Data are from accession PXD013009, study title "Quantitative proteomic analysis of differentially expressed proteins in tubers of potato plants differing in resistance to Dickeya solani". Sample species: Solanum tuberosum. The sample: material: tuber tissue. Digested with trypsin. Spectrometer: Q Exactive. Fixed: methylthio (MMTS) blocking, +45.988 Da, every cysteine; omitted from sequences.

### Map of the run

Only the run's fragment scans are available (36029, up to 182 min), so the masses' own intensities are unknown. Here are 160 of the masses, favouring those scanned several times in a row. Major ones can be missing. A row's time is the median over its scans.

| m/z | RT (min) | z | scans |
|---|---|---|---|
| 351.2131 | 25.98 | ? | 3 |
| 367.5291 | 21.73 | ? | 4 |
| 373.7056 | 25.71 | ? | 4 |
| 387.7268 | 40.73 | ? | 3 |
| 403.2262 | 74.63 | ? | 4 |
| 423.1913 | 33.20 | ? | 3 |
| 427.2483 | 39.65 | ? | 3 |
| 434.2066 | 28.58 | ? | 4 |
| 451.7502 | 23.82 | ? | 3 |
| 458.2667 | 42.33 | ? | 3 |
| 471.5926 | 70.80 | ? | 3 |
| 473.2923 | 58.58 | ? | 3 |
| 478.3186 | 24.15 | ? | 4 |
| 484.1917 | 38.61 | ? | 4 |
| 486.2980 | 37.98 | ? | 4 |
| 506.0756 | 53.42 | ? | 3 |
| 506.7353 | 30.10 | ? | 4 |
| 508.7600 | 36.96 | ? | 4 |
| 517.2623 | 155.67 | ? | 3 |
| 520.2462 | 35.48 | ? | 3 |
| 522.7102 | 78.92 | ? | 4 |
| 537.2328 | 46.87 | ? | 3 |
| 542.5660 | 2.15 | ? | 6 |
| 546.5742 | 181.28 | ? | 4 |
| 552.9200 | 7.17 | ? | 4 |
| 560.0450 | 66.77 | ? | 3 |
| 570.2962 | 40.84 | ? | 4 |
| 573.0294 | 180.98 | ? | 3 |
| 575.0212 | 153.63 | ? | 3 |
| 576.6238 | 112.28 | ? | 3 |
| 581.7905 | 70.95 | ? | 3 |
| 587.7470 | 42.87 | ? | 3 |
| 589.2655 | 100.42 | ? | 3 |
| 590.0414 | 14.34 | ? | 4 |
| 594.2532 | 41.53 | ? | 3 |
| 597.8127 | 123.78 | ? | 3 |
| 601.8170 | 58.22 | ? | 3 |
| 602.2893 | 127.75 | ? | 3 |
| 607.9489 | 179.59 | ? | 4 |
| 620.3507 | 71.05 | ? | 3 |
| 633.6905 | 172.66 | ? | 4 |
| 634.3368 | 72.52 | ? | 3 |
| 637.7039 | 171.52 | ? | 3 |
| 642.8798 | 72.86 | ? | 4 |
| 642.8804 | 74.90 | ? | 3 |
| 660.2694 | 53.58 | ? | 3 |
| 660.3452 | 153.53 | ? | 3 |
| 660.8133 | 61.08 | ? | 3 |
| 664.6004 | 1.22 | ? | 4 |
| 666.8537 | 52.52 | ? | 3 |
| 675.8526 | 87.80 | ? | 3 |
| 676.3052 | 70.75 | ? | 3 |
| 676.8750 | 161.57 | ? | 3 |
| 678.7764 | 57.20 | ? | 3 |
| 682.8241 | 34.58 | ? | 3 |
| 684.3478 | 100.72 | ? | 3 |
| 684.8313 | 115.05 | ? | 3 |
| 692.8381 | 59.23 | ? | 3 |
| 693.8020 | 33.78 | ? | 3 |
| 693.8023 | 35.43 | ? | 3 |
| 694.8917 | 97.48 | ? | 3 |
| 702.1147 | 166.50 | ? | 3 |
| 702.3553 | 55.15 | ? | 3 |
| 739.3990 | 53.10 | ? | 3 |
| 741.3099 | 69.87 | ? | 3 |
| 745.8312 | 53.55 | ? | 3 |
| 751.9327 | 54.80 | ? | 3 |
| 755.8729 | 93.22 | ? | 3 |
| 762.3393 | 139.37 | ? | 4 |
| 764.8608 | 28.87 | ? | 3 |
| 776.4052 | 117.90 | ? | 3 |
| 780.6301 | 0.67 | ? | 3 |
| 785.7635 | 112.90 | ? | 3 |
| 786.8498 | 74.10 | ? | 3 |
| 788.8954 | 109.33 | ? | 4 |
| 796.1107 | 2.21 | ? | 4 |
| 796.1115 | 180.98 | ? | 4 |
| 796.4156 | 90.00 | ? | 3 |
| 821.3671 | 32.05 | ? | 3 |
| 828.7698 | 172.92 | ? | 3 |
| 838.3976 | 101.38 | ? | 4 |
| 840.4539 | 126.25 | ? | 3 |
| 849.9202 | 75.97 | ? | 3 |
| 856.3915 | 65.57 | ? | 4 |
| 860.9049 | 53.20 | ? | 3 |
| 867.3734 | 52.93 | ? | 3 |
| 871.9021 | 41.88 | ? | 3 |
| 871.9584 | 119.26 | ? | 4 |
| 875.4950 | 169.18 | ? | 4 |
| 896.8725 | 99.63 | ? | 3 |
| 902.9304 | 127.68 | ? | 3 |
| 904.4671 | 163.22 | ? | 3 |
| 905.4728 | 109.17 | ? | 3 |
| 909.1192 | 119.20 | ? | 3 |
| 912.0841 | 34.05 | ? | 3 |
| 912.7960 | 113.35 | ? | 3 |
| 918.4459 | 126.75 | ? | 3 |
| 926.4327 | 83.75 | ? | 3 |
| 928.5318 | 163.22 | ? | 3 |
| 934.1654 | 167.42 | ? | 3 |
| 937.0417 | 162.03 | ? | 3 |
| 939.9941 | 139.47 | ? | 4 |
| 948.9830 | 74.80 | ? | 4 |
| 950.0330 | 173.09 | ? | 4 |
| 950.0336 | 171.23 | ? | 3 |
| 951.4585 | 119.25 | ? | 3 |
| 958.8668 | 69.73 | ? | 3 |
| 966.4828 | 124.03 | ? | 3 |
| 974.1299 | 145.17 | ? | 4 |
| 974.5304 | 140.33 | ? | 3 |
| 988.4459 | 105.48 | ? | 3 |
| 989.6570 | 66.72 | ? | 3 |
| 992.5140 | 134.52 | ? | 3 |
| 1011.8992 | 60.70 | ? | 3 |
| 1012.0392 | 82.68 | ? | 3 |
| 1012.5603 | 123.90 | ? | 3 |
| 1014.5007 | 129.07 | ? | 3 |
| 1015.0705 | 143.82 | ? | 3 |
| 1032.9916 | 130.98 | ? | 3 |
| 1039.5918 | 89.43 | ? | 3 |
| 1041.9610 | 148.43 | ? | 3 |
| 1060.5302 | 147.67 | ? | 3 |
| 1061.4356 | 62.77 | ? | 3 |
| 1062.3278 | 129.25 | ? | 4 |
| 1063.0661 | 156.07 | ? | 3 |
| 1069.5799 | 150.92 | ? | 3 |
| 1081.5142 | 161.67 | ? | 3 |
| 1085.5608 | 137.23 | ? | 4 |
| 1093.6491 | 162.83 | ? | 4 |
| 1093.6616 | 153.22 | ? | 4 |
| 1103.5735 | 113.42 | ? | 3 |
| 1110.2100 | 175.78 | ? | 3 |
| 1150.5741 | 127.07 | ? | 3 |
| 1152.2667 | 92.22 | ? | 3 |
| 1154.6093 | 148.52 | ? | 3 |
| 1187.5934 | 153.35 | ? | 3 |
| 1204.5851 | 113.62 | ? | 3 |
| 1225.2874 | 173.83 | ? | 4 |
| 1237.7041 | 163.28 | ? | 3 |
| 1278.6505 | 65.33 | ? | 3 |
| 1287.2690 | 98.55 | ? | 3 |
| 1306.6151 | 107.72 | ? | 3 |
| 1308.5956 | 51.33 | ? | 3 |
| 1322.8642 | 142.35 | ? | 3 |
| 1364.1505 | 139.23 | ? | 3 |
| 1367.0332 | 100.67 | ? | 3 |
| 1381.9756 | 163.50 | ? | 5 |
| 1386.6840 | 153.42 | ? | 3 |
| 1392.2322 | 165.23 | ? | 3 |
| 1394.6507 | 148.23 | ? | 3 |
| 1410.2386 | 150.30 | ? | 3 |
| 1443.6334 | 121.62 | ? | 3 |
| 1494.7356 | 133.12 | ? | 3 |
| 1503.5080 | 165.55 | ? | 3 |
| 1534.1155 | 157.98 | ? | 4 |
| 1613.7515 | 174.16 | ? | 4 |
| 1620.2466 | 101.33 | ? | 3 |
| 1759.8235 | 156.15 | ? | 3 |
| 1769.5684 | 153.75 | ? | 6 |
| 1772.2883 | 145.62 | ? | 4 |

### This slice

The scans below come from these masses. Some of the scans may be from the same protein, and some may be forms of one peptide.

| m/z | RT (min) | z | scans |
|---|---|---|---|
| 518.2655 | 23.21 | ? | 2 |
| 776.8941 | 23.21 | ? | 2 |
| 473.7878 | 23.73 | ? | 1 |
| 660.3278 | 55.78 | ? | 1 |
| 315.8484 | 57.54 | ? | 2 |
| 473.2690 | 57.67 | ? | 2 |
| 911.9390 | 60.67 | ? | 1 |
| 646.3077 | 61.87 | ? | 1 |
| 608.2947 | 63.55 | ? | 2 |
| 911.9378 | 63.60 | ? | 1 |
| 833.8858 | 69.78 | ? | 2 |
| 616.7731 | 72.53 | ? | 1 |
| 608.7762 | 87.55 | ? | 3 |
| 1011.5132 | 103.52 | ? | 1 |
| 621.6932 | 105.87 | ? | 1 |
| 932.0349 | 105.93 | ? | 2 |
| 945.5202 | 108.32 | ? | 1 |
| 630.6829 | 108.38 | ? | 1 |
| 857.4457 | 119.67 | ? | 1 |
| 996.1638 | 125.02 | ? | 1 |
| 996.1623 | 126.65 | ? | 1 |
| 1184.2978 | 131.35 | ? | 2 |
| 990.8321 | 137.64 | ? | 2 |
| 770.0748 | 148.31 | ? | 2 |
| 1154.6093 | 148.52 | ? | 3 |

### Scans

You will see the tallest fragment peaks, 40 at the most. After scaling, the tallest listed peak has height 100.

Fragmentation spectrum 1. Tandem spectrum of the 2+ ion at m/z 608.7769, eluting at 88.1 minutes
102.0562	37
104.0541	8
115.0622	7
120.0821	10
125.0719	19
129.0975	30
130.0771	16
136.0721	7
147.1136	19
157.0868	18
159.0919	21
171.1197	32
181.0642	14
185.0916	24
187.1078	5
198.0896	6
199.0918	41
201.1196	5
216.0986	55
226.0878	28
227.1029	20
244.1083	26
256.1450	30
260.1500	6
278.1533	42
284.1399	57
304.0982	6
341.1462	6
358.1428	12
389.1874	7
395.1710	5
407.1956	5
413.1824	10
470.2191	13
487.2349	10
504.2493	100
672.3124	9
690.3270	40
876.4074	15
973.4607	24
Hits:
1. NEPWWPEMK - very strong, 99%
Peak labels: 504.2493 -> y_4+ | 284.1399 -> internal PW | 216.0986 -> a_2+ | 278.1533 -> y_2+ | 690.3270 -> y_5+ | 102.0562 -> imm. E | 256.1450 -> internal PW-CO | 973.4607 -> y_7+ | 159.0919 -> imm. W | 227.1029 -> internal EP | 147.1136 -> y_1+ | 876.4074 -> y_6+ | 470.2191 -> internal PWW | 358.1428 -> internal PEM | 487.2349 -> y_7++ | 413.1824 -> internal EPW | 672.3124 -> y_5-H2O+ | 104.0541 -> imm. M | 389.1874 -> y_3-H2O+ | 341.1462 -> b_3+ | 407.1956 -> y_3+ | 395.1710 -> internal EPW-H2O

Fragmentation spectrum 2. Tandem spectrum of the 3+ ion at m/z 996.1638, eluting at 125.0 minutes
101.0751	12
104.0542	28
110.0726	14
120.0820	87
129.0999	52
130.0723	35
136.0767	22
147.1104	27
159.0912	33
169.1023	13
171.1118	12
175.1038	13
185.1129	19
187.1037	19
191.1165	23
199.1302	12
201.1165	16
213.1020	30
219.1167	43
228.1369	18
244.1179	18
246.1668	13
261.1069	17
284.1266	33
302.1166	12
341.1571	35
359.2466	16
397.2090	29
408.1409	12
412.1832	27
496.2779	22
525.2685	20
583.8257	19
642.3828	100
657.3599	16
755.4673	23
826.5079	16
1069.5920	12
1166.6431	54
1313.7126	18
Hits:
1. FAMEM[Oxidation]SAVVYKDWVFPDQALPADLVK - moderate, 65%
2. FAM[Oxidation]EMSAVVYKDWVFPDQALPADLVK - very weak, 25%
Peak labels for the leading candidate: 642.3828 -> y_6+ | 120.0820 -> imm. F | 1166.6431 -> y_11+ | 284.1266 -> internal PAD | 159.0912 -> imm. W | 397.2090 -> internal LPAD | 104.0542 -> imm. M | 147.1104 -> y_1+ | 412.1832 -> internal PDQA | 755.4673 -> y_7+ | 191.1165 -> a_2+ | 136.0767 -> imm. Y | 496.2779 -> internal PADLV | 525.2685 -> internal PDQAL | 583.8257 -> y_11++ | 1313.7126 -> y_12+ | 826.5079 -> y_8+ | 657.3599 -> y_12++ | 302.1166 -> internal DW | 171.1118 -> internal AV | 1069.5920 -> y_10+

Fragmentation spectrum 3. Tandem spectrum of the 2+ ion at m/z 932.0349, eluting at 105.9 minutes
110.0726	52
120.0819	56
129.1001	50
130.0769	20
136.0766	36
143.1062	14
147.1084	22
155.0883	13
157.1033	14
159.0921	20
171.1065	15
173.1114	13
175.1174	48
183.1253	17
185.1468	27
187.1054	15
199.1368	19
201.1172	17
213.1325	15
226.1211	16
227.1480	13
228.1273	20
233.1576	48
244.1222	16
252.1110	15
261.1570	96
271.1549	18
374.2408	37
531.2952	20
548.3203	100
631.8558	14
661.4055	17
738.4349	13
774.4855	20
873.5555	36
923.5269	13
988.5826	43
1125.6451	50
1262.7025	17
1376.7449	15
Hits:
1. LFILNHHDVLIPYLR - weak, 50%
2. LFILNHHDVIIPYLR - weak, 50%
Peak labels for the leading candidate: 548.3203 -> y_4+ | 261.1570 -> b_2+ | 120.0819 -> imm. F | 110.0726 -> imm. H | 1125.6451 -> y_9+ | 175.1174 -> y_1+ | 988.5826 -> y_8+ | 374.2408 -> b_3+ | 136.0766 -> imm. Y | 873.5555 -> y_7+ | 774.4855 -> y_6+ | 531.2952 -> y_4-NH3+ | 1262.7025 -> y_10+ | 661.4055 -> y_5+ | 252.1110 -> internal NH | 1376.7449 -> y_11+ | 631.8558 -> y_10++ | 923.5269 -> prec-NH3++ | 738.4349 -> b_6+

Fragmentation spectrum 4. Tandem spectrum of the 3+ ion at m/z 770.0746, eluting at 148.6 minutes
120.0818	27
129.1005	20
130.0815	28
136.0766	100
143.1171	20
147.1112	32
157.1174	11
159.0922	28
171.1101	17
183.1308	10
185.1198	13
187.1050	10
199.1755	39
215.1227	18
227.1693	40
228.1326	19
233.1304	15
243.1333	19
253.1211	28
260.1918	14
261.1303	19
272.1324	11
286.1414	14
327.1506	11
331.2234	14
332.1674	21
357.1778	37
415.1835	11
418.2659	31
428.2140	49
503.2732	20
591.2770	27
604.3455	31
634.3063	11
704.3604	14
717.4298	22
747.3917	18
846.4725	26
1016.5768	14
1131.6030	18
Hits:
1. LLIEDYPYAVDGLEIWSAIK - strong, 90%
Peak labels: 136.0766 -> imm. Y | 147.1112 -> y_1+ | 418.2659 -> y_4+ | 604.3455 -> y_5+ | 159.0922 -> imm. W | 846.4725 -> y_7+ | 717.4298 -> y_6+ | 129.1005 -> y_1-H2O+ | 747.3917 -> b_6+ | 1131.6030 -> y_10+ | 286.1414 -> internal AVD | 1016.5768 -> y_9+ | 415.1835 -> internal DGLE

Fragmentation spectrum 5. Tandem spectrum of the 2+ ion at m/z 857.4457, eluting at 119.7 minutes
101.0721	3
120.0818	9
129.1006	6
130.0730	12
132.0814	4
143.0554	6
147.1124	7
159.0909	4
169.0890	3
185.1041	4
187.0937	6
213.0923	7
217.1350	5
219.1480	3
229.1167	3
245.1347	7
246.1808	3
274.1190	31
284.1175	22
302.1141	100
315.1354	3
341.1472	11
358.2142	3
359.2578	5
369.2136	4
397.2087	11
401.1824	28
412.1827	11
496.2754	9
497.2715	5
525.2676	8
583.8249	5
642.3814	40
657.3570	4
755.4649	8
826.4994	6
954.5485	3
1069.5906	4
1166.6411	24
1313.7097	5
Hits:
1. DWVFPDQALPADLVK - very strong, 99%
Peak labels: 302.1141 -> b_2+ | 642.3814 -> y_6+ | 274.1190 -> a_2+ | 401.1824 -> b_3+ | 1166.6411 -> y_11+ | 341.1472 -> internal PDQ | 412.1827 -> internal PDQA | 397.2087 -> internal LPAD | 496.2754 -> internal PADLV | 120.0818 -> imm. F | 525.2676 -> internal PDQAL | 755.4649 -> y_7+ | 147.1124 -> y_1+ | 826.4994 -> y_8+ | 129.1006 -> y_1-H2O+ | 1313.7097 -> y_12+ | 583.8249 -> y_11++ | 159.0909 -> imm. W | 1069.5906 -> y_10+ | 657.3570 -> y_12++ | 246.1808 -> y_2+ | 229.1167 -> internal DL | 101.0721 -> imm. Q

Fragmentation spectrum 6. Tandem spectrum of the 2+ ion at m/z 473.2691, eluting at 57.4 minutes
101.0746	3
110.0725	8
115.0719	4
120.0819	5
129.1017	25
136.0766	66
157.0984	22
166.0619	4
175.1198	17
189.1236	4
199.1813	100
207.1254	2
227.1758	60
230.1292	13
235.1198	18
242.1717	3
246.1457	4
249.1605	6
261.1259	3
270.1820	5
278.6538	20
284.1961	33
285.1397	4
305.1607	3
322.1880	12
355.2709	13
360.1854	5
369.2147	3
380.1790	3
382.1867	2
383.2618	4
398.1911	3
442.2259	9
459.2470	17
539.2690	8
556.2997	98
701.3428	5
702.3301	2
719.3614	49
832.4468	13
Hits:
1. LLYPHFR - very strong, 99%
Peak labels: 199.1813 -> a_2+ | 556.2997 -> y_4+ | 136.0766 -> imm. Y | 227.1758 -> b_2+ | 719.3614 -> y_5+ | 278.6538 -> y_4++ | 235.1198 -> internal PH | 459.2470 -> y_3+ | 175.1198 -> y_1+ | 832.4468 -> y_6+ | 322.1880 -> y_2+ | 539.2690 -> y_4-NH3+ | 110.0725 -> imm. H | 360.1854 -> y_5++ | 120.0819 -> imm. F | 261.1259 -> internal YP | 305.1607 -> y_2-NH3+ | 702.3301 -> y_5-NH3+ | 207.1254 -> internal PH-CO | 382.1867 -> internal PHF

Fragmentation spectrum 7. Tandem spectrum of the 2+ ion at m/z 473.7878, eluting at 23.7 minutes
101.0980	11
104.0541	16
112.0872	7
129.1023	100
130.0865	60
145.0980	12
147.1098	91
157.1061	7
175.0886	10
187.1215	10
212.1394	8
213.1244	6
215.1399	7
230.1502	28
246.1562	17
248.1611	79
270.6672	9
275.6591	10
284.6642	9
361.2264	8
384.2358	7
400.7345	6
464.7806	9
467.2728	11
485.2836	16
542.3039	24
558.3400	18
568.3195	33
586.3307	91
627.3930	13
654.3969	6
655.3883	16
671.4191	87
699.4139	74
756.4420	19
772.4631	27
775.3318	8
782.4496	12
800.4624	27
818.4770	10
Hits:
1. RINTTITK - very strong, 99%
Peak labels: 129.1023 -> y_1-H2O+ | 586.3307 -> b_5+ | 671.4191 -> a_6+ | 248.1611 -> y_2+ | 699.4139 -> b_6+ | 130.0865 -> y_1-NH3+ | 568.3195 -> b_5-H2O+ | 230.1502 -> y_2-H2O+ | 800.4624 -> b_7+ | 772.4631 -> y_7-H2O+ | 558.3400 -> a_5+ | 485.2836 -> b_4+ | 782.4496 -> b_7-H2O+ | 467.2728 -> b_4-H2O+ | 464.7806 -> prec-H2O++ | 284.6642 -> b_5-H2O++ | 384.2358 -> b_3+ | 215.1399 -> internal TI | 112.0872 -> imm. R-NH3 | 400.7345 -> b_7++

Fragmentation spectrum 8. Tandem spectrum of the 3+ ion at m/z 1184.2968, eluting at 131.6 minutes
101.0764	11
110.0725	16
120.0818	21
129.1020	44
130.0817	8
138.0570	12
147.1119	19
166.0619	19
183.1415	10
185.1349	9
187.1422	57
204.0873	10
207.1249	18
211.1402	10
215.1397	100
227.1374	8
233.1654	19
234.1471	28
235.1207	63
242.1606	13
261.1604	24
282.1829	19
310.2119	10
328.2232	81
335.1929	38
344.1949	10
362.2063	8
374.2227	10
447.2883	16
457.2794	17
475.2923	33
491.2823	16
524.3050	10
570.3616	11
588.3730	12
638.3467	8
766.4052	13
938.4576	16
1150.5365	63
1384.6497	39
Hits:
1. TLLFLQDNGSLKPLAIELSLPHPDGDQFGVTSK - strong, 90%
Peak labels: 215.1397 -> b_2+ | 328.2232 -> b_3+ | 1150.5365 -> y_11+ | 235.1207 -> internal PH | 187.1422 -> a_2+ | 129.1020 -> y_1-H2O+ | 1384.6497 -> y_13+ | 335.1929 -> y_3+ | 475.2923 -> b_4+ | 234.1471 -> y_2+ | 261.1604 -> internal LF | 120.0818 -> imm. F | 147.1119 -> y_1+ | 233.1654 -> internal LF-CO | 282.1829 -> internal PLA | 207.1249 -> internal PH-CO | 457.2794 -> b_4-H2O+ | 938.4576 -> y_9+ | 491.2823 -> y_5+ | 110.0725 -> imm. H | 766.4052 -> y_7+ | 588.3730 -> b_5+ | 570.3616 -> b_5-H2O+ | 524.3050 -> internal PLAIE | 310.2119 -> b_3-H2O+ | 638.3467 -> y_6+

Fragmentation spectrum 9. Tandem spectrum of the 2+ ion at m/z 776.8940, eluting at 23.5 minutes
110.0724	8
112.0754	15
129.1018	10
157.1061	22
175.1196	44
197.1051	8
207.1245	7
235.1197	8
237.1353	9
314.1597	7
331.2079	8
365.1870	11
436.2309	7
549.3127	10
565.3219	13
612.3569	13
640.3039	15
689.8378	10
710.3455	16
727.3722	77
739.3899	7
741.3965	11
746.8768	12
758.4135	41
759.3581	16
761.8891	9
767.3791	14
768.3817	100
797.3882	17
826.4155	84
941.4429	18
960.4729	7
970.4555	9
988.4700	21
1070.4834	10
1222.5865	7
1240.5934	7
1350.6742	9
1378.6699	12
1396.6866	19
Hits:
1. RGVAVEDSSSPHGVR - very strong, 99%
Peak labels: 768.3817 -> prec-NH3++ | 826.4155 -> y_8+ | 727.3722 -> b_7+ | 175.1196 -> y_1+ | 988.4700 -> b_10+ | 1396.6866 -> y_14+ | 941.4429 -> y_9+ | 797.3882 -> b_8-NH3+ | 710.3455 -> b_7-NH3+ | 640.3039 -> b_13++ | 565.3219 -> y_5+ | 1378.6699 -> b_14+ | 1070.4834 -> y_10+ | 689.8378 -> b_14++ | 1350.6742 -> a_14+ | 970.4555 -> b_10-H2O+ | 197.1051 -> b_2-NH3+ | 331.2079 -> y_3+ | 235.1197 -> internal PH | 110.0724 -> imm. H | 1240.5934 -> y_12+ | 207.1245 -> internal PH-CO | 1222.5865 -> b_12+ | 739.3899 -> y_7+ | 960.4729 -> a_10+

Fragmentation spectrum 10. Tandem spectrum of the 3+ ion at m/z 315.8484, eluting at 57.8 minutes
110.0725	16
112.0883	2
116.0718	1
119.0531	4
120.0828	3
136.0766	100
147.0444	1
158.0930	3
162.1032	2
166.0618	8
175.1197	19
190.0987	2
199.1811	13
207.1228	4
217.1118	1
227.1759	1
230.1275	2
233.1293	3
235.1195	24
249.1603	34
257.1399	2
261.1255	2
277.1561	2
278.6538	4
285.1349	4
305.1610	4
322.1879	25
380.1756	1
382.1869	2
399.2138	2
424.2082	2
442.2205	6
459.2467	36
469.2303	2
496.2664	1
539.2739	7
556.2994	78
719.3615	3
Same neutral mass as scan 6, in a different charge state and at about the same time. Recurring here: scan 6's b_2+, y_1+, y_2+, y_3+, y_4+, y_4++ and y_5+.
Hits:
1. LLYPHFR - very strong, 99%
Peak labels: 136.0766 -> imm. Y | 556.2994 -> y_4+ | 459.2467 -> y_3+ | 249.1603 -> internal LY-CO | 322.1879 -> y_2+ | 235.1195 -> internal PH | 175.1197 -> y_1+ | 110.0725 -> imm. H | 199.1811 -> a_2+ | 539.2739 -> y_4-NH3+ | 442.2205 -> y_3-NH3+ | 207.1228 -> internal PH-CO | 285.1349 -> internal HF | 305.1610 -> y_2-NH3+ | 278.6538 -> y_4++ | 719.3615 -> y_5+ | 233.1293 -> internal YP-CO | 120.0828 -> imm. F | 158.0930 -> y_1-NH3+ | 230.1275 -> y_3++ | 261.1255 -> internal YP | 277.1561 -> internal LY | 382.1869 -> internal PHF | 112.0883 -> imm. R-NH3 | 257.1399 -> internal HF-CO | 227.1759 -> b_2+

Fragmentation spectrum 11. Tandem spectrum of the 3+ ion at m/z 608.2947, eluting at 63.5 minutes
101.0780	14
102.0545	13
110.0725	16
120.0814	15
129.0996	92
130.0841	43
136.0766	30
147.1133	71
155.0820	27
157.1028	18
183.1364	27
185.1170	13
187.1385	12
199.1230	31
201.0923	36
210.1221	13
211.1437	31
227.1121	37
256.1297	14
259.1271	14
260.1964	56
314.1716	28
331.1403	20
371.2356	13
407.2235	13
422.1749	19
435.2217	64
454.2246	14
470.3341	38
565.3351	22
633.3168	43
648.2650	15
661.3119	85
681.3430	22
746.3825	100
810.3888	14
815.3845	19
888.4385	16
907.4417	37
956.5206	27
Hits:
1. RFMPEPGTPEYEELK - very strong, 99%
Peak labels: 661.3119 -> b_5+ | 147.1133 -> y_1+ | 435.2217 -> b_3+ | 260.1964 -> y_2+ | 130.0841 -> y_1-NH3+ | 633.3168 -> a_5+ | 907.4417 -> y_7+ | 136.0766 -> imm. Y | 155.0820 -> internal PG | 681.3430 -> y_5+ | 815.3845 -> b_7+ | 120.0814 -> imm. F | 810.3888 -> y_6+ | 256.1297 -> internal PGT | 454.2246 -> y_7++ | 407.2235 -> a_3+ | 371.2356 -> y_3-H2O+ | 102.0545 -> imm. E

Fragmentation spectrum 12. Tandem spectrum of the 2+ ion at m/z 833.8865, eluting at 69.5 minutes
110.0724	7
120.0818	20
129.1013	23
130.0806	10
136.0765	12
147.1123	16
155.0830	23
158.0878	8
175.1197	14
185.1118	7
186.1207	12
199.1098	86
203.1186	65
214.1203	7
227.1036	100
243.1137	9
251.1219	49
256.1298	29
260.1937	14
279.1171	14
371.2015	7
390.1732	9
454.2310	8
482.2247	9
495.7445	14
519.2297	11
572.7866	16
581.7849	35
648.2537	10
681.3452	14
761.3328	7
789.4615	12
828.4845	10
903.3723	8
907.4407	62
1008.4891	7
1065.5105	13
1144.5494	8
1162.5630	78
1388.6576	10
Relative to scan 11, this peptide measures about 156.10 Da lighter. The peaks in common include scan 11's y_1+, y_2+, y_5+ and y_7+. Shifted by that mass: that scan's b_3+ to 279.1171 (b_2+ here).
Hits:
1. FMPEPGTPEYEELK - very strong, 99%
Peak labels: 227.1036 -> internal PE | 199.1098 -> internal TP | 1162.5630 -> y_10+ | 907.4407 -> y_7+ | 251.1219 -> a_2+ | 581.7849 -> y_10++ | 256.1298 -> internal PGT | 129.1013 -> y_1-H2O+ | 155.0830 -> internal PG | 120.0818 -> imm. F | 147.1123 -> y_1+ | 279.1171 -> b_2+ | 681.3452 -> y_5+ | 260.1937 -> y_2+ | 495.7445 -> y_8-H2O++ | 1065.5105 -> y_9+ | 136.0765 -> imm. Y | 648.2537 -> internal PEYEE | 1388.6576 -> y_12+ | 482.2247 -> internal PEPGT | 1144.5494 -> y_10-H2O+ | 1008.4891 -> y_8+ | 761.3328 -> internal PEYEEL

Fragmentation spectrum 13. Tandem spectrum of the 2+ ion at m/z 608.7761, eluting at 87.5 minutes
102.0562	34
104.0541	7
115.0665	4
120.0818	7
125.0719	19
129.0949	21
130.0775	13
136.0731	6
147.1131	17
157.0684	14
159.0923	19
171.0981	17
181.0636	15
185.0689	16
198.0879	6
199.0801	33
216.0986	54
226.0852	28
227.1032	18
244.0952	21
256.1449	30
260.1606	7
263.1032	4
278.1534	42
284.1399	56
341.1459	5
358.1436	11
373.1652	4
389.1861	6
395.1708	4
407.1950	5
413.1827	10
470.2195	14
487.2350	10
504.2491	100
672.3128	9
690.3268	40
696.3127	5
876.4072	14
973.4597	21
The same precursor as scan 1. Recurring here: that scan's y_1+, y_2+, y_3+, y_4+, y_5+, y_6+, y_7+ and y_7++.
Hits:
1. NEPWWPEMK - very strong, 99%
Peak labels: 504.2491 -> y_4+ | 284.1399 -> internal PW | 216.0986 -> a_2+ | 278.1534 -> y_2+ | 690.3268 -> y_5+ | 102.0562 -> imm. E | 256.1449 -> internal PW-CO | 226.0852 -> b_2-H2O+ | 973.4597 -> y_7+ | 244.0952 -> b_2+ | 159.0923 -> imm. W | 227.1032 -> internal EP | 147.1131 -> y_1+ | 876.4072 -> y_6+ | 470.2195 -> internal PWW | 358.1436 -> internal PEM | 487.2350 -> y_7++ | 413.1827 -> internal EPW | 672.3128 -> y_5-H2O+ | 104.0541 -> imm. M | 389.1861 -> y_3-H2O+ | 696.3127 -> internal PWWPE | 341.1459 -> b_3+ | 407.1950 -> y_3+ | 395.1708 -> internal EPW-H2O | 373.1652 -> internal WW

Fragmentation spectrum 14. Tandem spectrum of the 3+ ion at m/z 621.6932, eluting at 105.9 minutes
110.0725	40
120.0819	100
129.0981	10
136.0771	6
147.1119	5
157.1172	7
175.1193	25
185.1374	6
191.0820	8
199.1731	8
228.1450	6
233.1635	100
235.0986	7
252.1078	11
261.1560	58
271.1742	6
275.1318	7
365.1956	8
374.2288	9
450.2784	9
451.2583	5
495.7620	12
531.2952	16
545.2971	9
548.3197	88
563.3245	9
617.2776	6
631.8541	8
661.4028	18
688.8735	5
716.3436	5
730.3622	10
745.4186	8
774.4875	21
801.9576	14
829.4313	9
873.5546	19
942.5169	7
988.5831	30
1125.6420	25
Hits:
1. LFILNHHDVLIPYLR - weak, 50%
2. LFILNHHDVIIPYLR - weak, 50%
Peak labels for the leading candidate: 120.0819 -> imm. F | 233.1635 -> a_2+ | 548.3197 -> y_4+ | 110.0725 -> imm. H | 988.5831 -> y_8+ | 175.1193 -> y_1+ | 1125.6420 -> y_9+ | 774.4875 -> y_6+ | 873.5546 -> y_7+ | 661.4028 -> y_5+ | 531.2952 -> y_4-NH3+ | 801.9576 -> y_13++ | 495.7620 -> b_8++ | 252.1078 -> internal NH | 545.2971 -> b_9++ | 563.3245 -> y_9++ | 365.1956 -> internal LNH | 745.4186 -> y_12++ | 631.8541 -> y_10++ | 136.0771 -> imm. Y | 271.1742 -> y_2-NH3+ | 688.8735 -> y_11++

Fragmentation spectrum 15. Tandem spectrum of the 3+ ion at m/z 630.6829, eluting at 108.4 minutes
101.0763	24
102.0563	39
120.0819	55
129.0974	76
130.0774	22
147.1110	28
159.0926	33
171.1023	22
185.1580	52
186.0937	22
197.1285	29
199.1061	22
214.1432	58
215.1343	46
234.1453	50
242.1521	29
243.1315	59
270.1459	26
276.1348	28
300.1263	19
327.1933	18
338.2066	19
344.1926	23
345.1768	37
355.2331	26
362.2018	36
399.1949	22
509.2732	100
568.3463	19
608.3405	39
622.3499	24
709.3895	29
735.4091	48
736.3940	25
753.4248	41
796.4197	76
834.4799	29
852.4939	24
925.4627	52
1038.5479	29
Hits:
1. QILVNAGGVLESTVFQSK - weak, 50%
2. QLLVNAGGVLESTVFQSK - weak, 50%
Peak labels for the leading candidate: 509.2732 -> y_4+ | 796.4197 -> y_7+ | 120.0819 -> imm. F | 925.4627 -> y_8+ | 234.1453 -> y_2+ | 735.4091 -> b_8-H2O+ | 753.4248 -> b_8+ | 102.0563 -> imm. E | 608.3405 -> y_5+ | 345.1768 -> y_3-NH3+ | 362.2018 -> y_3+ | 709.3895 -> y_6+ | 242.1521 -> b_2+ | 834.4799 -> b_9-H2O+ | 1038.5479 -> y_9+ | 147.1110 -> y_1+ | 276.1348 -> internal FQ | 355.2331 -> b_3+ | 736.3940 -> b_8-NH3+ | 852.4939 -> b_9+ | 622.3499 -> b_6-NH3+ | 344.1926 -> y_3-H2O+ | 568.3463 -> b_5+ | 338.2066 -> b_3-NH3+

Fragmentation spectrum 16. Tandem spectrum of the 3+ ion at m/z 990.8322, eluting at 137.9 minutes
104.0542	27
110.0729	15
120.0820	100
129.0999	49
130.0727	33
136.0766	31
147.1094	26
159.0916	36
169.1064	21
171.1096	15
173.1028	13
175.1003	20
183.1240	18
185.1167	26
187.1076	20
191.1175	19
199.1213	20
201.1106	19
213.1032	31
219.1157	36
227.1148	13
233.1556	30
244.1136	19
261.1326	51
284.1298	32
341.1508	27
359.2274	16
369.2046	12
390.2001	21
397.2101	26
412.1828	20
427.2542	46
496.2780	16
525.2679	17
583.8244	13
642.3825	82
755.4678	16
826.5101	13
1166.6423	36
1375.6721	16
Relative to scan 5, the neutral mass is about 1256.60 Da heavier. The peaks in common include scan 5's y_6+, y_7+, y_8+, y_11+ and y_11++.
Hits:
1. FAMEMSAVVYKDWVFPDQALPADLVK - weak, 60%
Peak labels: 120.0820 -> imm. F | 642.3825 -> y_6+ | 1166.6423 -> y_11+ | 159.0916 -> imm. W | 219.1157 -> b_2+ | 136.0766 -> imm. Y | 104.0542 -> imm. M | 397.2101 -> internal LPAD | 412.1828 -> internal PDQA | 191.1175 -> a_2+ | 525.2679 -> internal PDQAL | 755.4678 -> y_7+ | 496.2780 -> internal PADLV | 826.5101 -> y_8+ | 583.8244 -> y_11++

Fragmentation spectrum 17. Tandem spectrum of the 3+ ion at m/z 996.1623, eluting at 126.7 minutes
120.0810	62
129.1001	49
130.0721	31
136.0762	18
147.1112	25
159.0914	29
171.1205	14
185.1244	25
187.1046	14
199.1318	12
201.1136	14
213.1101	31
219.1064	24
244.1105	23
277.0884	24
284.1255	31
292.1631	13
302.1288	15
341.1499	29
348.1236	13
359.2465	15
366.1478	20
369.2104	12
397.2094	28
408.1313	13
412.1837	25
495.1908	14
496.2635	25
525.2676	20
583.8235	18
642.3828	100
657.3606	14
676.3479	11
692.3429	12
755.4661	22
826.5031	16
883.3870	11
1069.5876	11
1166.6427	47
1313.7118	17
Compared with scan 5, the neutral mass is about 1272.59 Da heavier. The peaks in common include scan 5's y_6+, y_7+, y_8+, y_10+, y_11+, y_11++, y_12+ and y_12++.
Hits:
1. FAM[Oxidation]EMSAVVYKDWVFPDQALPADLVK - strong, 90%
Peak labels: 642.3828 -> y_6+ | 120.0810 -> imm. F | 1166.6427 -> y_11+ | 284.1255 -> internal PAD | 159.0914 -> imm. W | 397.2094 -> internal LPAD | 412.1837 -> internal PDQA | 147.1112 -> y_1+ | 755.4661 -> y_7+ | 366.1478 -> b_3+ | 525.2676 -> internal PDQAL | 136.0762 -> imm. Y | 583.8235 -> y_11++ | 1313.7118 -> y_12+ | 826.5031 -> y_8+ | 495.1908 -> b_4+ | 657.3606 -> y_12++ | 292.1631 -> internal YK | 348.1236 -> internal AM[Oxidation]E | 1069.5876 -> y_10+

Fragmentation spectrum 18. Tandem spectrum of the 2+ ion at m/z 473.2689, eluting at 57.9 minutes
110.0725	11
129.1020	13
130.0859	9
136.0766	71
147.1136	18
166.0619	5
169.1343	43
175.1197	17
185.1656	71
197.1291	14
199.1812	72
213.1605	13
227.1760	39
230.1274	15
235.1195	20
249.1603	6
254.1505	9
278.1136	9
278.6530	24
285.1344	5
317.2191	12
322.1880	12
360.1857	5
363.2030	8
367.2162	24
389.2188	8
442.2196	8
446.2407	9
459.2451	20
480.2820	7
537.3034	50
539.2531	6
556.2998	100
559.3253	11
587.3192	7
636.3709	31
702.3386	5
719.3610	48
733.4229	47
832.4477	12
Same neutral mass as scan 10, at another charge and at about the same time. Shared peaks include that scan's b_2+, y_1+, y_2+, y_3+, y_4+, y_4++ and y_5+.
Hits:
1. LLYPHFR - very strong, 99%
Peak labels: 556.2998 -> y_4+ | 199.1812 -> a_2+ | 136.0766 -> imm. Y | 719.3610 -> y_5+ | 227.1760 -> b_2+ | 278.6530 -> y_4++ | 235.1195 -> internal PH | 459.2451 -> y_3+ | 175.1197 -> y_1+ | 832.4477 -> y_6+ | 322.1880 -> y_2+ | 110.0725 -> imm. H | 442.2196 -> y_3-NH3+ | 702.3386 -> y_5-NH3+ | 360.1857 -> y_5++ | 285.1344 -> internal HF

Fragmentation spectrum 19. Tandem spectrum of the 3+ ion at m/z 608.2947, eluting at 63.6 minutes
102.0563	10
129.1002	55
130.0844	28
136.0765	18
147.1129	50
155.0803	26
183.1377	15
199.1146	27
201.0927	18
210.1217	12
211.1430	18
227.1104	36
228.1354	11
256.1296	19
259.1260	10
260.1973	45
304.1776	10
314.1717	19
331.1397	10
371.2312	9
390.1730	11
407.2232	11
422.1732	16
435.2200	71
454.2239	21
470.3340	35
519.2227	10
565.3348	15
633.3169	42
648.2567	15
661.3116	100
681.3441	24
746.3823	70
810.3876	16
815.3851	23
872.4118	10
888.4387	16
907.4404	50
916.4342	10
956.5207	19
Same precursor as scan 11 and at about the same time. Recurring here: that scan's b_5+, b_7+, y_1+, y_2+, y_5+, y_6+, y_7+ and y_7++.
Hits:
1. RFMPEPGTPEYEELK - very strong, 99%
Peak labels: 661.3116 -> b_5+ | 435.2200 -> b_3+ | 147.1129 -> y_1+ | 907.4404 -> y_7+ | 260.1973 -> y_2+ | 633.3169 -> a_5+ | 130.0844 -> y_1-NH3+ | 155.0803 -> internal PG | 681.3441 -> y_5+ | 815.3851 -> b_7+ | 454.2239 -> y_7++ | 256.1296 -> internal PGT | 136.0765 -> imm. Y | 810.3876 -> y_6+ | 888.4387 -> a_8+ | 407.2232 -> a_3+ | 916.4342 -> b_8+ | 102.0563 -> imm. E | 304.1776 -> b_2+ | 371.2312 -> y_3-H2O+

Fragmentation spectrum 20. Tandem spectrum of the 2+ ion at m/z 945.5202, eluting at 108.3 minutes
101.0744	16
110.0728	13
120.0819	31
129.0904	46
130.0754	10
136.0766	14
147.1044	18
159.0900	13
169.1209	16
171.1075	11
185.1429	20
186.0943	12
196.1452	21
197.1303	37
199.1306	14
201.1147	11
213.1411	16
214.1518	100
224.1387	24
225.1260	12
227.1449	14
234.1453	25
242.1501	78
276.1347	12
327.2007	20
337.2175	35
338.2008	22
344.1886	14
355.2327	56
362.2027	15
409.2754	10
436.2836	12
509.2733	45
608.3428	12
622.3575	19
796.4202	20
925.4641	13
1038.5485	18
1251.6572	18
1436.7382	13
Hits:
1. QILVNAGGVLESTVFQSK - weak, 50%
2. QLLVNAGGVLESTVFQSK - weak, 50%
Peak labels for the leading candidate: 242.1501 -> b_2+ | 355.2327 -> b_3+ | 509.2733 -> y_4+ | 120.0819 -> imm. F | 234.1453 -> y_2+ | 224.1387 -> b_2-H2O+ | 796.4202 -> y_7+ | 327.2007 -> internal LVN | 622.3575 -> b_6-NH3+ | 1038.5485 -> y_9+ | 1251.6572 -> y_12+ | 362.2027 -> y_3+ | 1436.7382 -> y_14+ | 925.4641 -> y_8+ | 608.3428 -> y_5+ | 225.1260 -> b_2-NH3+ | 276.1347 -> internal FQ

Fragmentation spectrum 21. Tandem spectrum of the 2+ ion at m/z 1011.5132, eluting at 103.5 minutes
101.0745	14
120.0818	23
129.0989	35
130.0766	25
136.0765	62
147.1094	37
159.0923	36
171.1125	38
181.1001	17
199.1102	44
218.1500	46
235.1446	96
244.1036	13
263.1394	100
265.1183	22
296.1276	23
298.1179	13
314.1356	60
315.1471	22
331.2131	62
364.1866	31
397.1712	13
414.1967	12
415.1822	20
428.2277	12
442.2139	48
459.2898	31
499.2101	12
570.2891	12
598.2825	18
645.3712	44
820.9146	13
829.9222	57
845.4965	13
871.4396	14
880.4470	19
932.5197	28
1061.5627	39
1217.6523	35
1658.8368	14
Hits:
1. VYTPTDQGVESSIWQLAK - very strong, 99%
Peak labels: 263.1394 -> b_2+ | 235.1446 -> a_2+ | 136.0765 -> imm. Y | 314.1356 -> internal PTD | 829.9222 -> y_15++ | 218.1500 -> y_2+ | 645.3712 -> y_5+ | 1061.5627 -> y_9+ | 159.0923 -> imm. W | 1217.6523 -> y_11+ | 459.2898 -> y_4+ | 364.1866 -> b_3+ | 932.5197 -> y_8+ | 315.1471 -> internal WQ | 265.1183 -> internal YT | 415.1822 -> internal TPTD | 880.4470 -> y_16++ | 598.2825 -> internal PTDQGV | 871.4396 -> y_16-H2O++ | 1658.8368 -> y_15+ | 820.9146 -> y_15-H2O++ | 414.1967 -> internal QGVE | 428.2277 -> internal IWQ

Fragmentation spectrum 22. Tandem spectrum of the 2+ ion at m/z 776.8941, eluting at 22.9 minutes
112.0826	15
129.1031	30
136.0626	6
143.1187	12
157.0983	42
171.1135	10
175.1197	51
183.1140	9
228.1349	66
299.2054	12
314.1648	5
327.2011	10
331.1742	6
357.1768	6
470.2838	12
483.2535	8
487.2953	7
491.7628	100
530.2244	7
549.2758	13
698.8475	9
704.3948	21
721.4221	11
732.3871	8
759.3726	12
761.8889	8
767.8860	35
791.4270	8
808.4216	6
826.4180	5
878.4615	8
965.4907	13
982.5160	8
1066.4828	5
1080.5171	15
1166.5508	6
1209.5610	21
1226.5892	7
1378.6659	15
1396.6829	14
Hits: none found

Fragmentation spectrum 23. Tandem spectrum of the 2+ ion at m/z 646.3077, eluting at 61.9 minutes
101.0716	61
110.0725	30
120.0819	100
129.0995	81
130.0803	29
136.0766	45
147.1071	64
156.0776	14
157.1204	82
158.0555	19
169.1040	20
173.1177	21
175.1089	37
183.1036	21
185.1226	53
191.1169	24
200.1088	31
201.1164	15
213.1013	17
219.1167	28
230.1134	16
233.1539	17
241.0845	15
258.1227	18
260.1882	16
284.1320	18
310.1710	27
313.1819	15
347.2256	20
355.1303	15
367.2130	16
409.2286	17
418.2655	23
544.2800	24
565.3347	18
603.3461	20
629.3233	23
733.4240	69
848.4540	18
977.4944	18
Hits: unidentified
A peptide near this m/z would explain some peaks: LAQEDPAFASIK/2 at m/z 645.34, with 418.2655 -> y_4+ | 565.3347 -> y_5+ | 733.4240 -> y_7+ | 848.4540 -> y_8+ | 977.4944 -> y_9+

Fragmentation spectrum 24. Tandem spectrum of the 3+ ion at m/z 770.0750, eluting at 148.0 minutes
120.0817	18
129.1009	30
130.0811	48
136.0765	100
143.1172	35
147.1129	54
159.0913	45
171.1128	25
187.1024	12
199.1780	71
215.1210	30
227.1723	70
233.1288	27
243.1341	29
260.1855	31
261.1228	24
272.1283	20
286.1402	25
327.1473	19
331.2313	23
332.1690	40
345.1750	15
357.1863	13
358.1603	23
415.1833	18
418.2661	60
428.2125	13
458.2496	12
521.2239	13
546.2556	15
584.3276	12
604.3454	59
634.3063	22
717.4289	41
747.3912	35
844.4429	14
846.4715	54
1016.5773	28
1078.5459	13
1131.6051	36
The same precursor as scan 4. Recurring here: scan 4's b_6+, y_1+, y_4+, y_5+, y_6+, y_7+, y_9+ and y_10+.
Hits:
1. LLIEDYPYAVDGLEIWSAIK - very strong, 99%
Peak labels: 136.0765 -> imm. Y | 199.1780 -> a_2+ | 227.1723 -> b_2+ | 418.2661 -> y_4+ | 604.3454 -> y_5+ | 147.1129 -> y_1+ | 846.4715 -> y_7+ | 159.0913 -> imm. W | 717.4289 -> y_6+ | 1131.6051 -> y_10+ | 747.3912 -> b_6+ | 143.1172 -> internal AV-CO | 129.1009 -> y_1-H2O+ | 243.1341 -> internal IE | 1016.5773 -> y_9+ | 233.1288 -> internal YP-CO | 171.1128 -> internal AV | 286.1402 -> internal AVD | 261.1228 -> internal YP | 358.1603 -> internal IED | 331.2313 -> y_3+ | 415.1833 -> internal DGLE | 546.2556 -> internal PYAVD | 844.4429 -> b_7+ | 1078.5459 -> b_9+ | 521.2239 -> internal IEDY | 584.3276 -> b_5+

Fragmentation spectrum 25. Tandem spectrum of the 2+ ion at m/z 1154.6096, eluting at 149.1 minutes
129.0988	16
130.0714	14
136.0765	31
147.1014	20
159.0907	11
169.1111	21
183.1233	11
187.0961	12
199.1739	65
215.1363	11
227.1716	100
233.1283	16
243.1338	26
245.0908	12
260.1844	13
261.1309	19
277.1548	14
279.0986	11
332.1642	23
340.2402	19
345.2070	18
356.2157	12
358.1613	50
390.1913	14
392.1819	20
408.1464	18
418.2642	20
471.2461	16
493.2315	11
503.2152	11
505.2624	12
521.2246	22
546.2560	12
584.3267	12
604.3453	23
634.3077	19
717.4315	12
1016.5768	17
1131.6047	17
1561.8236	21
The same neutral mass as scan 24, in a different charge state. Recurring here: that scan's b_2+, b_5+, y_4+, y_5+, y_6+, y_9+ and y_10+.
Hits:
1. LLIEDYPYAVDGLEIWSAIK - strong, 90%
Peak labels: 227.1716 -> b_2+ | 358.1613 -> internal IED | 136.0765 -> imm. Y | 604.3453 -> y_5+ | 521.2246 -> internal IEDY | 1561.8236 -> y_14+ | 418.2642 -> y_4+ | 1016.5768 -> y_9+ | 1131.6047 -> y_10+ | 471.2461 -> internal LIED | 584.3267 -> b_5+ | 356.2157 -> internal LIE | 546.2560 -> internal PYAVD | 717.4315 -> y_6+ | 159.0907 -> imm. W

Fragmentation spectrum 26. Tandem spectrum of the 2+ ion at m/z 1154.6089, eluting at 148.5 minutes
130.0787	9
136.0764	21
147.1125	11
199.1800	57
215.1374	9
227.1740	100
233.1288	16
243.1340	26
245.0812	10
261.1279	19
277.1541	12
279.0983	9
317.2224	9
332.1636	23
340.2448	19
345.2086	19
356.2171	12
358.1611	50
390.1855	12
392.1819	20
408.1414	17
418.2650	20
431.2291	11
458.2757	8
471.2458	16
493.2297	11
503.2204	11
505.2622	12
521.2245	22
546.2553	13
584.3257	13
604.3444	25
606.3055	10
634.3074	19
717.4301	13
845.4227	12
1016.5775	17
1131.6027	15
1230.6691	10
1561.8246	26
Same neutral mass as scan 24, in a different charge state and at about the same time. The peaks in common include scan 24's b_2+, b_5+, y_1+, y_4+, y_5+, y_6+, y_9+ and y_10+.
Hits:
1. LLIEDYPYAVDGLEIWSAIK - very strong, 98%
Peak labels: 227.1740 -> b_2+ | 199.1800 -> a_2+ | 358.1611 -> internal IED | 1561.8246 -> y_14+ | 243.1340 -> internal IE | 604.3444 -> y_5+ | 521.2245 -> internal IEDY | 136.0764 -> imm. Y | 418.2650 -> y_4+ | 1016.5775 -> y_9+ | 408.1414 -> internal EDY | 471.2458 -> internal LIED | 1131.6027 -> y_10+ | 584.3257 -> b_5+ | 717.4301 -> y_6+ | 546.2553 -> internal PYAVD | 356.2171 -> internal LIE | 431.2291 -> internal PYAV | 147.1125 -> y_1+ | 1230.6691 -> y_11+ | 279.0983 -> internal DY | 215.1374 -> internal IE-CO

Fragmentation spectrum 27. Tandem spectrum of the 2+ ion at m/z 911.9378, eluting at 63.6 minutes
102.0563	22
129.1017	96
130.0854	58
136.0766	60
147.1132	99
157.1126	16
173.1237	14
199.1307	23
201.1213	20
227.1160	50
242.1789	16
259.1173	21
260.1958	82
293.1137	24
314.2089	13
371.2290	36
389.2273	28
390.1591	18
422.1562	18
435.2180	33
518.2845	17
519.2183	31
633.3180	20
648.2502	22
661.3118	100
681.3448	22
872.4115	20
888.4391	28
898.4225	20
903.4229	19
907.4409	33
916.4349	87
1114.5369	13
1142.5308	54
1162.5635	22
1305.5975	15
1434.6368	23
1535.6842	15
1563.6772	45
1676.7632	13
Same neutral mass as scan 11, in a different charge state and at about the same time. Recurring here: that scan's b_3+, b_5+, y_1+, y_2+, y_5+ and y_7+.
Hits:
1. RFMPEPGTPEYEELK - very strong, 99%
Peak labels: 661.3118 -> b_5+ | 147.1132 -> y_1+ | 129.1017 -> y_1-H2O+ | 916.4349 -> b_8+ | 260.1958 -> y_2+ | 136.0766 -> imm. Y | 130.0854 -> y_1-NH3+ | 1142.5308 -> b_10+ | 1563.6772 -> b_13+ | 371.2290 -> y_3-H2O+ | 907.4409 -> y_7+ | 435.2180 -> b_3+ | 888.4391 -> a_8+ | 293.1137 -> internal EY | 1434.6368 -> b_12+ | 681.3448 -> y_5+ | 648.2502 -> internal PEYEE | 102.0563 -> imm. E | 1162.5635 -> y_10+ | 898.4225 -> b_8-H2O+ | 633.3180 -> a_5+ | 903.4229 -> prec-NH3++ | 422.1562 -> internal EYE | 518.2845 -> y_4+ | 1305.5975 -> b_11+ | 1535.6842 -> a_13+ | 1114.5369 -> a_10+ | 1676.7632 -> b_14+

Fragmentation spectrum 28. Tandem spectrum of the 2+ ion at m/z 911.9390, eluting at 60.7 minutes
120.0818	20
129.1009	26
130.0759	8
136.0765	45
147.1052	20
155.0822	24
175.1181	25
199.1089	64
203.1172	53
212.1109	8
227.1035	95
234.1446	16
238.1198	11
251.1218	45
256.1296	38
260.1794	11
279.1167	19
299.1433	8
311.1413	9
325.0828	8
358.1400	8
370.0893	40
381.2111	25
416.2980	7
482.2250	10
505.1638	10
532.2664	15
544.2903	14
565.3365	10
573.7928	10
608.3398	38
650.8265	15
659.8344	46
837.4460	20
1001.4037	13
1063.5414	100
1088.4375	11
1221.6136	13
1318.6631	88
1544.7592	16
Relative to scan 12, this peptide measures about 156.11 Da heavier. The peaks in common include that scan's b_2+. Shifted by that mass: that scan's y_2+ to 416.2980 (y_3+ here), y_5+ to 837.4460 (y_6+ here), y_7+ to 1063.5414 (y_8+ here), y_9+ to 1221.6136 (y_10+ here), y_10+ to 1318.6631 (y_11+ here).
Hits:
1. FMPEPGTPEYEELKR - very strong, 99%
Peak labels: 1063.5414 -> y_8+ | 227.1035 -> internal PE | 1318.6631 -> y_11+ | 199.1089 -> internal TP | 659.8344 -> y_11++ | 251.1218 -> a_2+ | 136.0765 -> imm. Y | 256.1296 -> internal PGT | 175.1181 -> y_1+ | 155.0822 -> internal PG | 837.4460 -> y_6+ | 120.0818 -> imm. F | 279.1167 -> b_2+ | 1544.7592 -> y_13+ | 650.8265 -> y_11-H2O++ | 1221.6136 -> y_10+ | 238.1198 -> internal PGT-H2O | 482.2250 -> internal PEPGT | 573.7928 -> y_9-H2O++ | 358.1400 -> internal MPE | 416.2980 -> y_3+

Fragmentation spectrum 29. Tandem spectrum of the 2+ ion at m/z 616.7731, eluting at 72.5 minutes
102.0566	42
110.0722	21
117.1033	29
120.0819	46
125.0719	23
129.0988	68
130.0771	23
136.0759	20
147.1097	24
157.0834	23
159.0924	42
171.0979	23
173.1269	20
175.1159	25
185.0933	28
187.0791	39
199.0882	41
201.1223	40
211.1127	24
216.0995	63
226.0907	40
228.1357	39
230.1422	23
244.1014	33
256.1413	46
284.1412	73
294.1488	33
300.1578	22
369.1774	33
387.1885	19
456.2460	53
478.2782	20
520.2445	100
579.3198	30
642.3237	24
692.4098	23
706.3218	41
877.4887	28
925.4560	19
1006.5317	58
Compared with scan 1, this peptide measures about 15.99 Da heavier. Shifted by that mass: scan 1's y_2+ to 294.1488, y_4+ to 520.2445, y_5+ to 706.3218.
Hits:
1. NEPWWPEM[Oxidation]K - strong, 90%
Peak labels: 520.2445 -> y_4+ | 216.0995 -> a_2+ | 456.2460 -> y_4-CH4SO+ | 102.0566 -> imm. E | 159.0924 -> imm. W | 706.3218 -> y_5+ | 294.1488 -> y_2+ | 642.3237 -> y_5-CH4SO+ | 925.4560 -> y_7-CH4SO+

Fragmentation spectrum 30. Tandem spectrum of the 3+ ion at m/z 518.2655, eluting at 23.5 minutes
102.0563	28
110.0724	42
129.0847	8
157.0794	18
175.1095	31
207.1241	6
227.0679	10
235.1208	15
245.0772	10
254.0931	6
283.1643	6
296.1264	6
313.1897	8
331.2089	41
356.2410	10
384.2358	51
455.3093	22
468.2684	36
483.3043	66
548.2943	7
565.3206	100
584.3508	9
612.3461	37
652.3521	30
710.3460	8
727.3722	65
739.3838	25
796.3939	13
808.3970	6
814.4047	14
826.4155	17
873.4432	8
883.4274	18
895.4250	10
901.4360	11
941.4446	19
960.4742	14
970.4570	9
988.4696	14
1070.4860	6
Same neutral mass as scan 9, at another charge and at about the same time. Recurring here: that scan's b_7+, b_10+, y_3+, y_5+, y_7+, y_8+, y_9+ and y_10+.
Hits:
1. RGVAVEDSSSPHGVR - very strong, 99%
Peak labels: 565.3206 -> y_5+ | 483.3043 -> b_5+ | 727.3722 -> b_7+ | 384.2358 -> b_4+ | 110.0724 -> imm. H | 331.2089 -> y_3+ | 612.3461 -> b_6+ | 468.2684 -> y_4+ | 652.3521 -> y_6+ | 102.0563 -> imm. E | 739.3838 -> y_7+ | 455.3093 -> a_5+ | 941.4446 -> y_9+ | 883.4274 -> b_9-H2O+ | 826.4155 -> y_8+ | 235.1208 -> internal PH | 814.4047 -> b_8+ | 988.4696 -> b_10+ | 960.4742 -> a_10+ | 796.3939 -> b_8-H2O+ | 901.4360 -> b_9+ | 245.0772 -> internal ED | 356.2410 -> a_4+ | 227.0679 -> internal ED-H2O | 970.4570 -> b_10-H2O+ | 584.3508 -> a_6+ | 873.4432 -> a_9+ | 129.0847 -> y_2-NH3++ | 710.3460 -> b_7-NH3+ | 548.2943 -> y_5-NH3+ | 283.1643 -> y_5++ | 207.1241 -> internal PH-CO | 1070.4860 -> y_10+

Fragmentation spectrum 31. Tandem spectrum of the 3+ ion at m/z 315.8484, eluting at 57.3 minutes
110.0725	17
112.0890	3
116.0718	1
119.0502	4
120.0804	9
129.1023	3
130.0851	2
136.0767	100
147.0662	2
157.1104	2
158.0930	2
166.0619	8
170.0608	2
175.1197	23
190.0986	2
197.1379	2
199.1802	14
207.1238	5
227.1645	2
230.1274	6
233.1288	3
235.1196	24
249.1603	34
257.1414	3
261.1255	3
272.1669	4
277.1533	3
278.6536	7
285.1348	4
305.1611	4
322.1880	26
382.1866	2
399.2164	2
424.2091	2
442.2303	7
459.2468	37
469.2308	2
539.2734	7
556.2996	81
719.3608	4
Same precursor as scan 10. Recurring here: scan 10's y_1+, y_2+, y_3+, y_3++, y_4+, y_4++ and y_5+.
Hits:
1. LLYPHFR - very strong, 99%
Peak labels: 136.0767 -> imm. Y | 556.2996 -> y_4+ | 459.2468 -> y_3+ | 249.1603 -> internal LY-CO | 322.1880 -> y_2+ | 235.1196 -> internal PH | 175.1197 -> y_1+ | 110.0725 -> imm. H | 199.1802 -> a_2+ | 120.0804 -> imm. F | 539.2734 -> y_4-NH3+ | 278.6536 -> y_4++ | 230.1274 -> y_3++ | 207.1238 -> internal PH-CO | 285.1348 -> internal HF | 719.3608 -> y_5+ | 305.1611 -> y_2-NH3+ | 277.1533 -> internal LY | 261.1255 -> internal YP | 233.1288 -> internal YP-CO | 257.1414 -> internal HF-CO | 158.0930 -> y_1-NH3+ | 382.1866 -> internal PHF | 157.1104 -> y_1-H2O+

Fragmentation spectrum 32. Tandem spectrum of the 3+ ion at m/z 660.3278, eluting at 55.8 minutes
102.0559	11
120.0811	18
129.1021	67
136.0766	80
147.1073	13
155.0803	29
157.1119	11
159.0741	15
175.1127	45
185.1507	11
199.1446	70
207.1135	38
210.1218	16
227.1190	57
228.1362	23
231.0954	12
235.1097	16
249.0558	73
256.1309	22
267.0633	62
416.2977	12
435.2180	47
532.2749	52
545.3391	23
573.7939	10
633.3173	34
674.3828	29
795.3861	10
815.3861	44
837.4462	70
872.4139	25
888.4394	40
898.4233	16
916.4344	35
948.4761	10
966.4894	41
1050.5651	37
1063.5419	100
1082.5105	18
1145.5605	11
Relative to scan 28, the neutral mass is about 156.10 Da heavier. Shared peaks include scan 28's y_3+, y_6+ and y_8+. Moved by the same mass: that scan's b_2+ to 435.2180 (b_3+ here).
Hits:
1. RFMPEPGTPEYEELKR - very strong, 99%
Peak labels: 1063.5419 -> y_8+ | 136.0766 -> imm. Y | 837.4462 -> y_6+ | 532.2749 -> b_4+ | 435.2180 -> b_3+ | 815.3861 -> b_7+ | 966.4894 -> y_7+ | 888.4394 -> a_8+ | 916.4344 -> b_8+ | 155.0803 -> internal PG | 674.3828 -> y_5+ | 545.3391 -> y_4+ | 256.1309 -> internal PGT | 120.0811 -> imm. F | 898.4233 -> b_8-H2O+ | 416.2977 -> y_3+ | 102.0559 -> imm. E | 948.4761 -> y_7-H2O+ | 573.7939 -> y_9-H2O++

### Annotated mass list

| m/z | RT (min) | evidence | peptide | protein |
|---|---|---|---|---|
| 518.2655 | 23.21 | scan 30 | RGVAVEDSSSPHGVR | LOX1.8 (or a close relative) |
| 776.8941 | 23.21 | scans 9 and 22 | RGVAVEDSSSPHGVR | LOX1.8 (or a close relative) |
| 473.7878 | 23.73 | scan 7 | RINTTITK | LOX1.8 (or a close relative) |
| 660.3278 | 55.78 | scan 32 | RFMPEPGTPEYEELKR | LOX1.8 (or a close relative) |
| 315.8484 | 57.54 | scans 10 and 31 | LLYPHFR | LOX1.8 (or a close relative) |
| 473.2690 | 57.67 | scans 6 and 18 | LLYPHFR | LOX1.8 (or a close relative) |
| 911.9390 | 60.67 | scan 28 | FMPEPGTPEYEELKR | LOX1.8 (or a close relative) |
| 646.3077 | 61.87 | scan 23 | unknown | - |
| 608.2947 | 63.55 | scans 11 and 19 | RFMPEPGTPEYEELK | LOX1.8 (or a close relative) |
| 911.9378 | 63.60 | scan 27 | RFMPEPGTPEYEELK | LOX1.8 (or a close relative) |
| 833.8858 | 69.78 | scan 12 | FMPEPGTPEYEELK | LOX1.8 (or a close relative) |
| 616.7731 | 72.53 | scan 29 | NEPWWPEM[Oxidation]K | LOX1.8 (or a close relative) |
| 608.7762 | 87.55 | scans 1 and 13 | NEPWWPEMK | LOX1.8 (or a close relative) |
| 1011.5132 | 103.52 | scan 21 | VYTPTDQGVESSIWQLAK | LOX1.8 |
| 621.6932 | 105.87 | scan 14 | LFILNHHDVLIPYLR (I or L uncertain) | LOX1.8 (or a close relative) |
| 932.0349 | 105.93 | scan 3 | LFILNHHDVLIPYLR (I or L uncertain) | LOX1.8 (or a close relative) |
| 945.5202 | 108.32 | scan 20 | QILVNAGGVLESTVFQSK (I or L uncertain) | LOX1.8 (or a close relative) |
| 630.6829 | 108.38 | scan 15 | QILVNAGGVLESTVFQSK (I or L uncertain) | LOX1.8 (or a close relative) |
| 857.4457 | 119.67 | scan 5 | DWVFPDQALPADLVK | LOX1.8 (or a close relative) |
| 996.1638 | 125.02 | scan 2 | FAMEM[Oxidation]SAVVYKDWVFPDQALPADLVK (site uncertain) | LOX1.8 (or a close relative) |
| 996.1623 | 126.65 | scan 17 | FAM[Oxidation]EMSAVVYKDWVFPDQALPADLVK | LOX1.8 (or a close relative) |
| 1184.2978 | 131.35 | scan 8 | TLLFLQDNGSLKPLAIELSLPHPDGDQFGVTSK | LOX1.8 (or a close relative) |
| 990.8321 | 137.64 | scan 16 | FAMEMSAVVYKDWVFPDQALPADLVK (uncertain) | LOX1.8 (or a close relative), if the peptide is right |
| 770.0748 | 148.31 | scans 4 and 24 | LLIEDYPYAVDGLEIWSAIK | LOX1.8 (or a close relative) |
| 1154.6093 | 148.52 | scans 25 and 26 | LLIEDYPYAVDGLEIWSAIK | LOX1.8 (or a close relative) |

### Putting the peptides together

- Scans 1, 2, 3, 4, 5, 6, 7, 8, 9, 10, 11, 12, 13, 14, 15, 17, 18, 19, 20, 21, 24, 25, 26, 27, 28, 29, 30, 31 and 32: 15 peptides of Probable linoleate 9S-lipoxygenase 8 (LOX1.8, O22508). These scans cover residues 428-450, 456-506, 550-556, 567-645, 685-693 and 736-751 of its 861 residues. 14 of the peptides could also come from a close relative. Scan 16 may belong here too.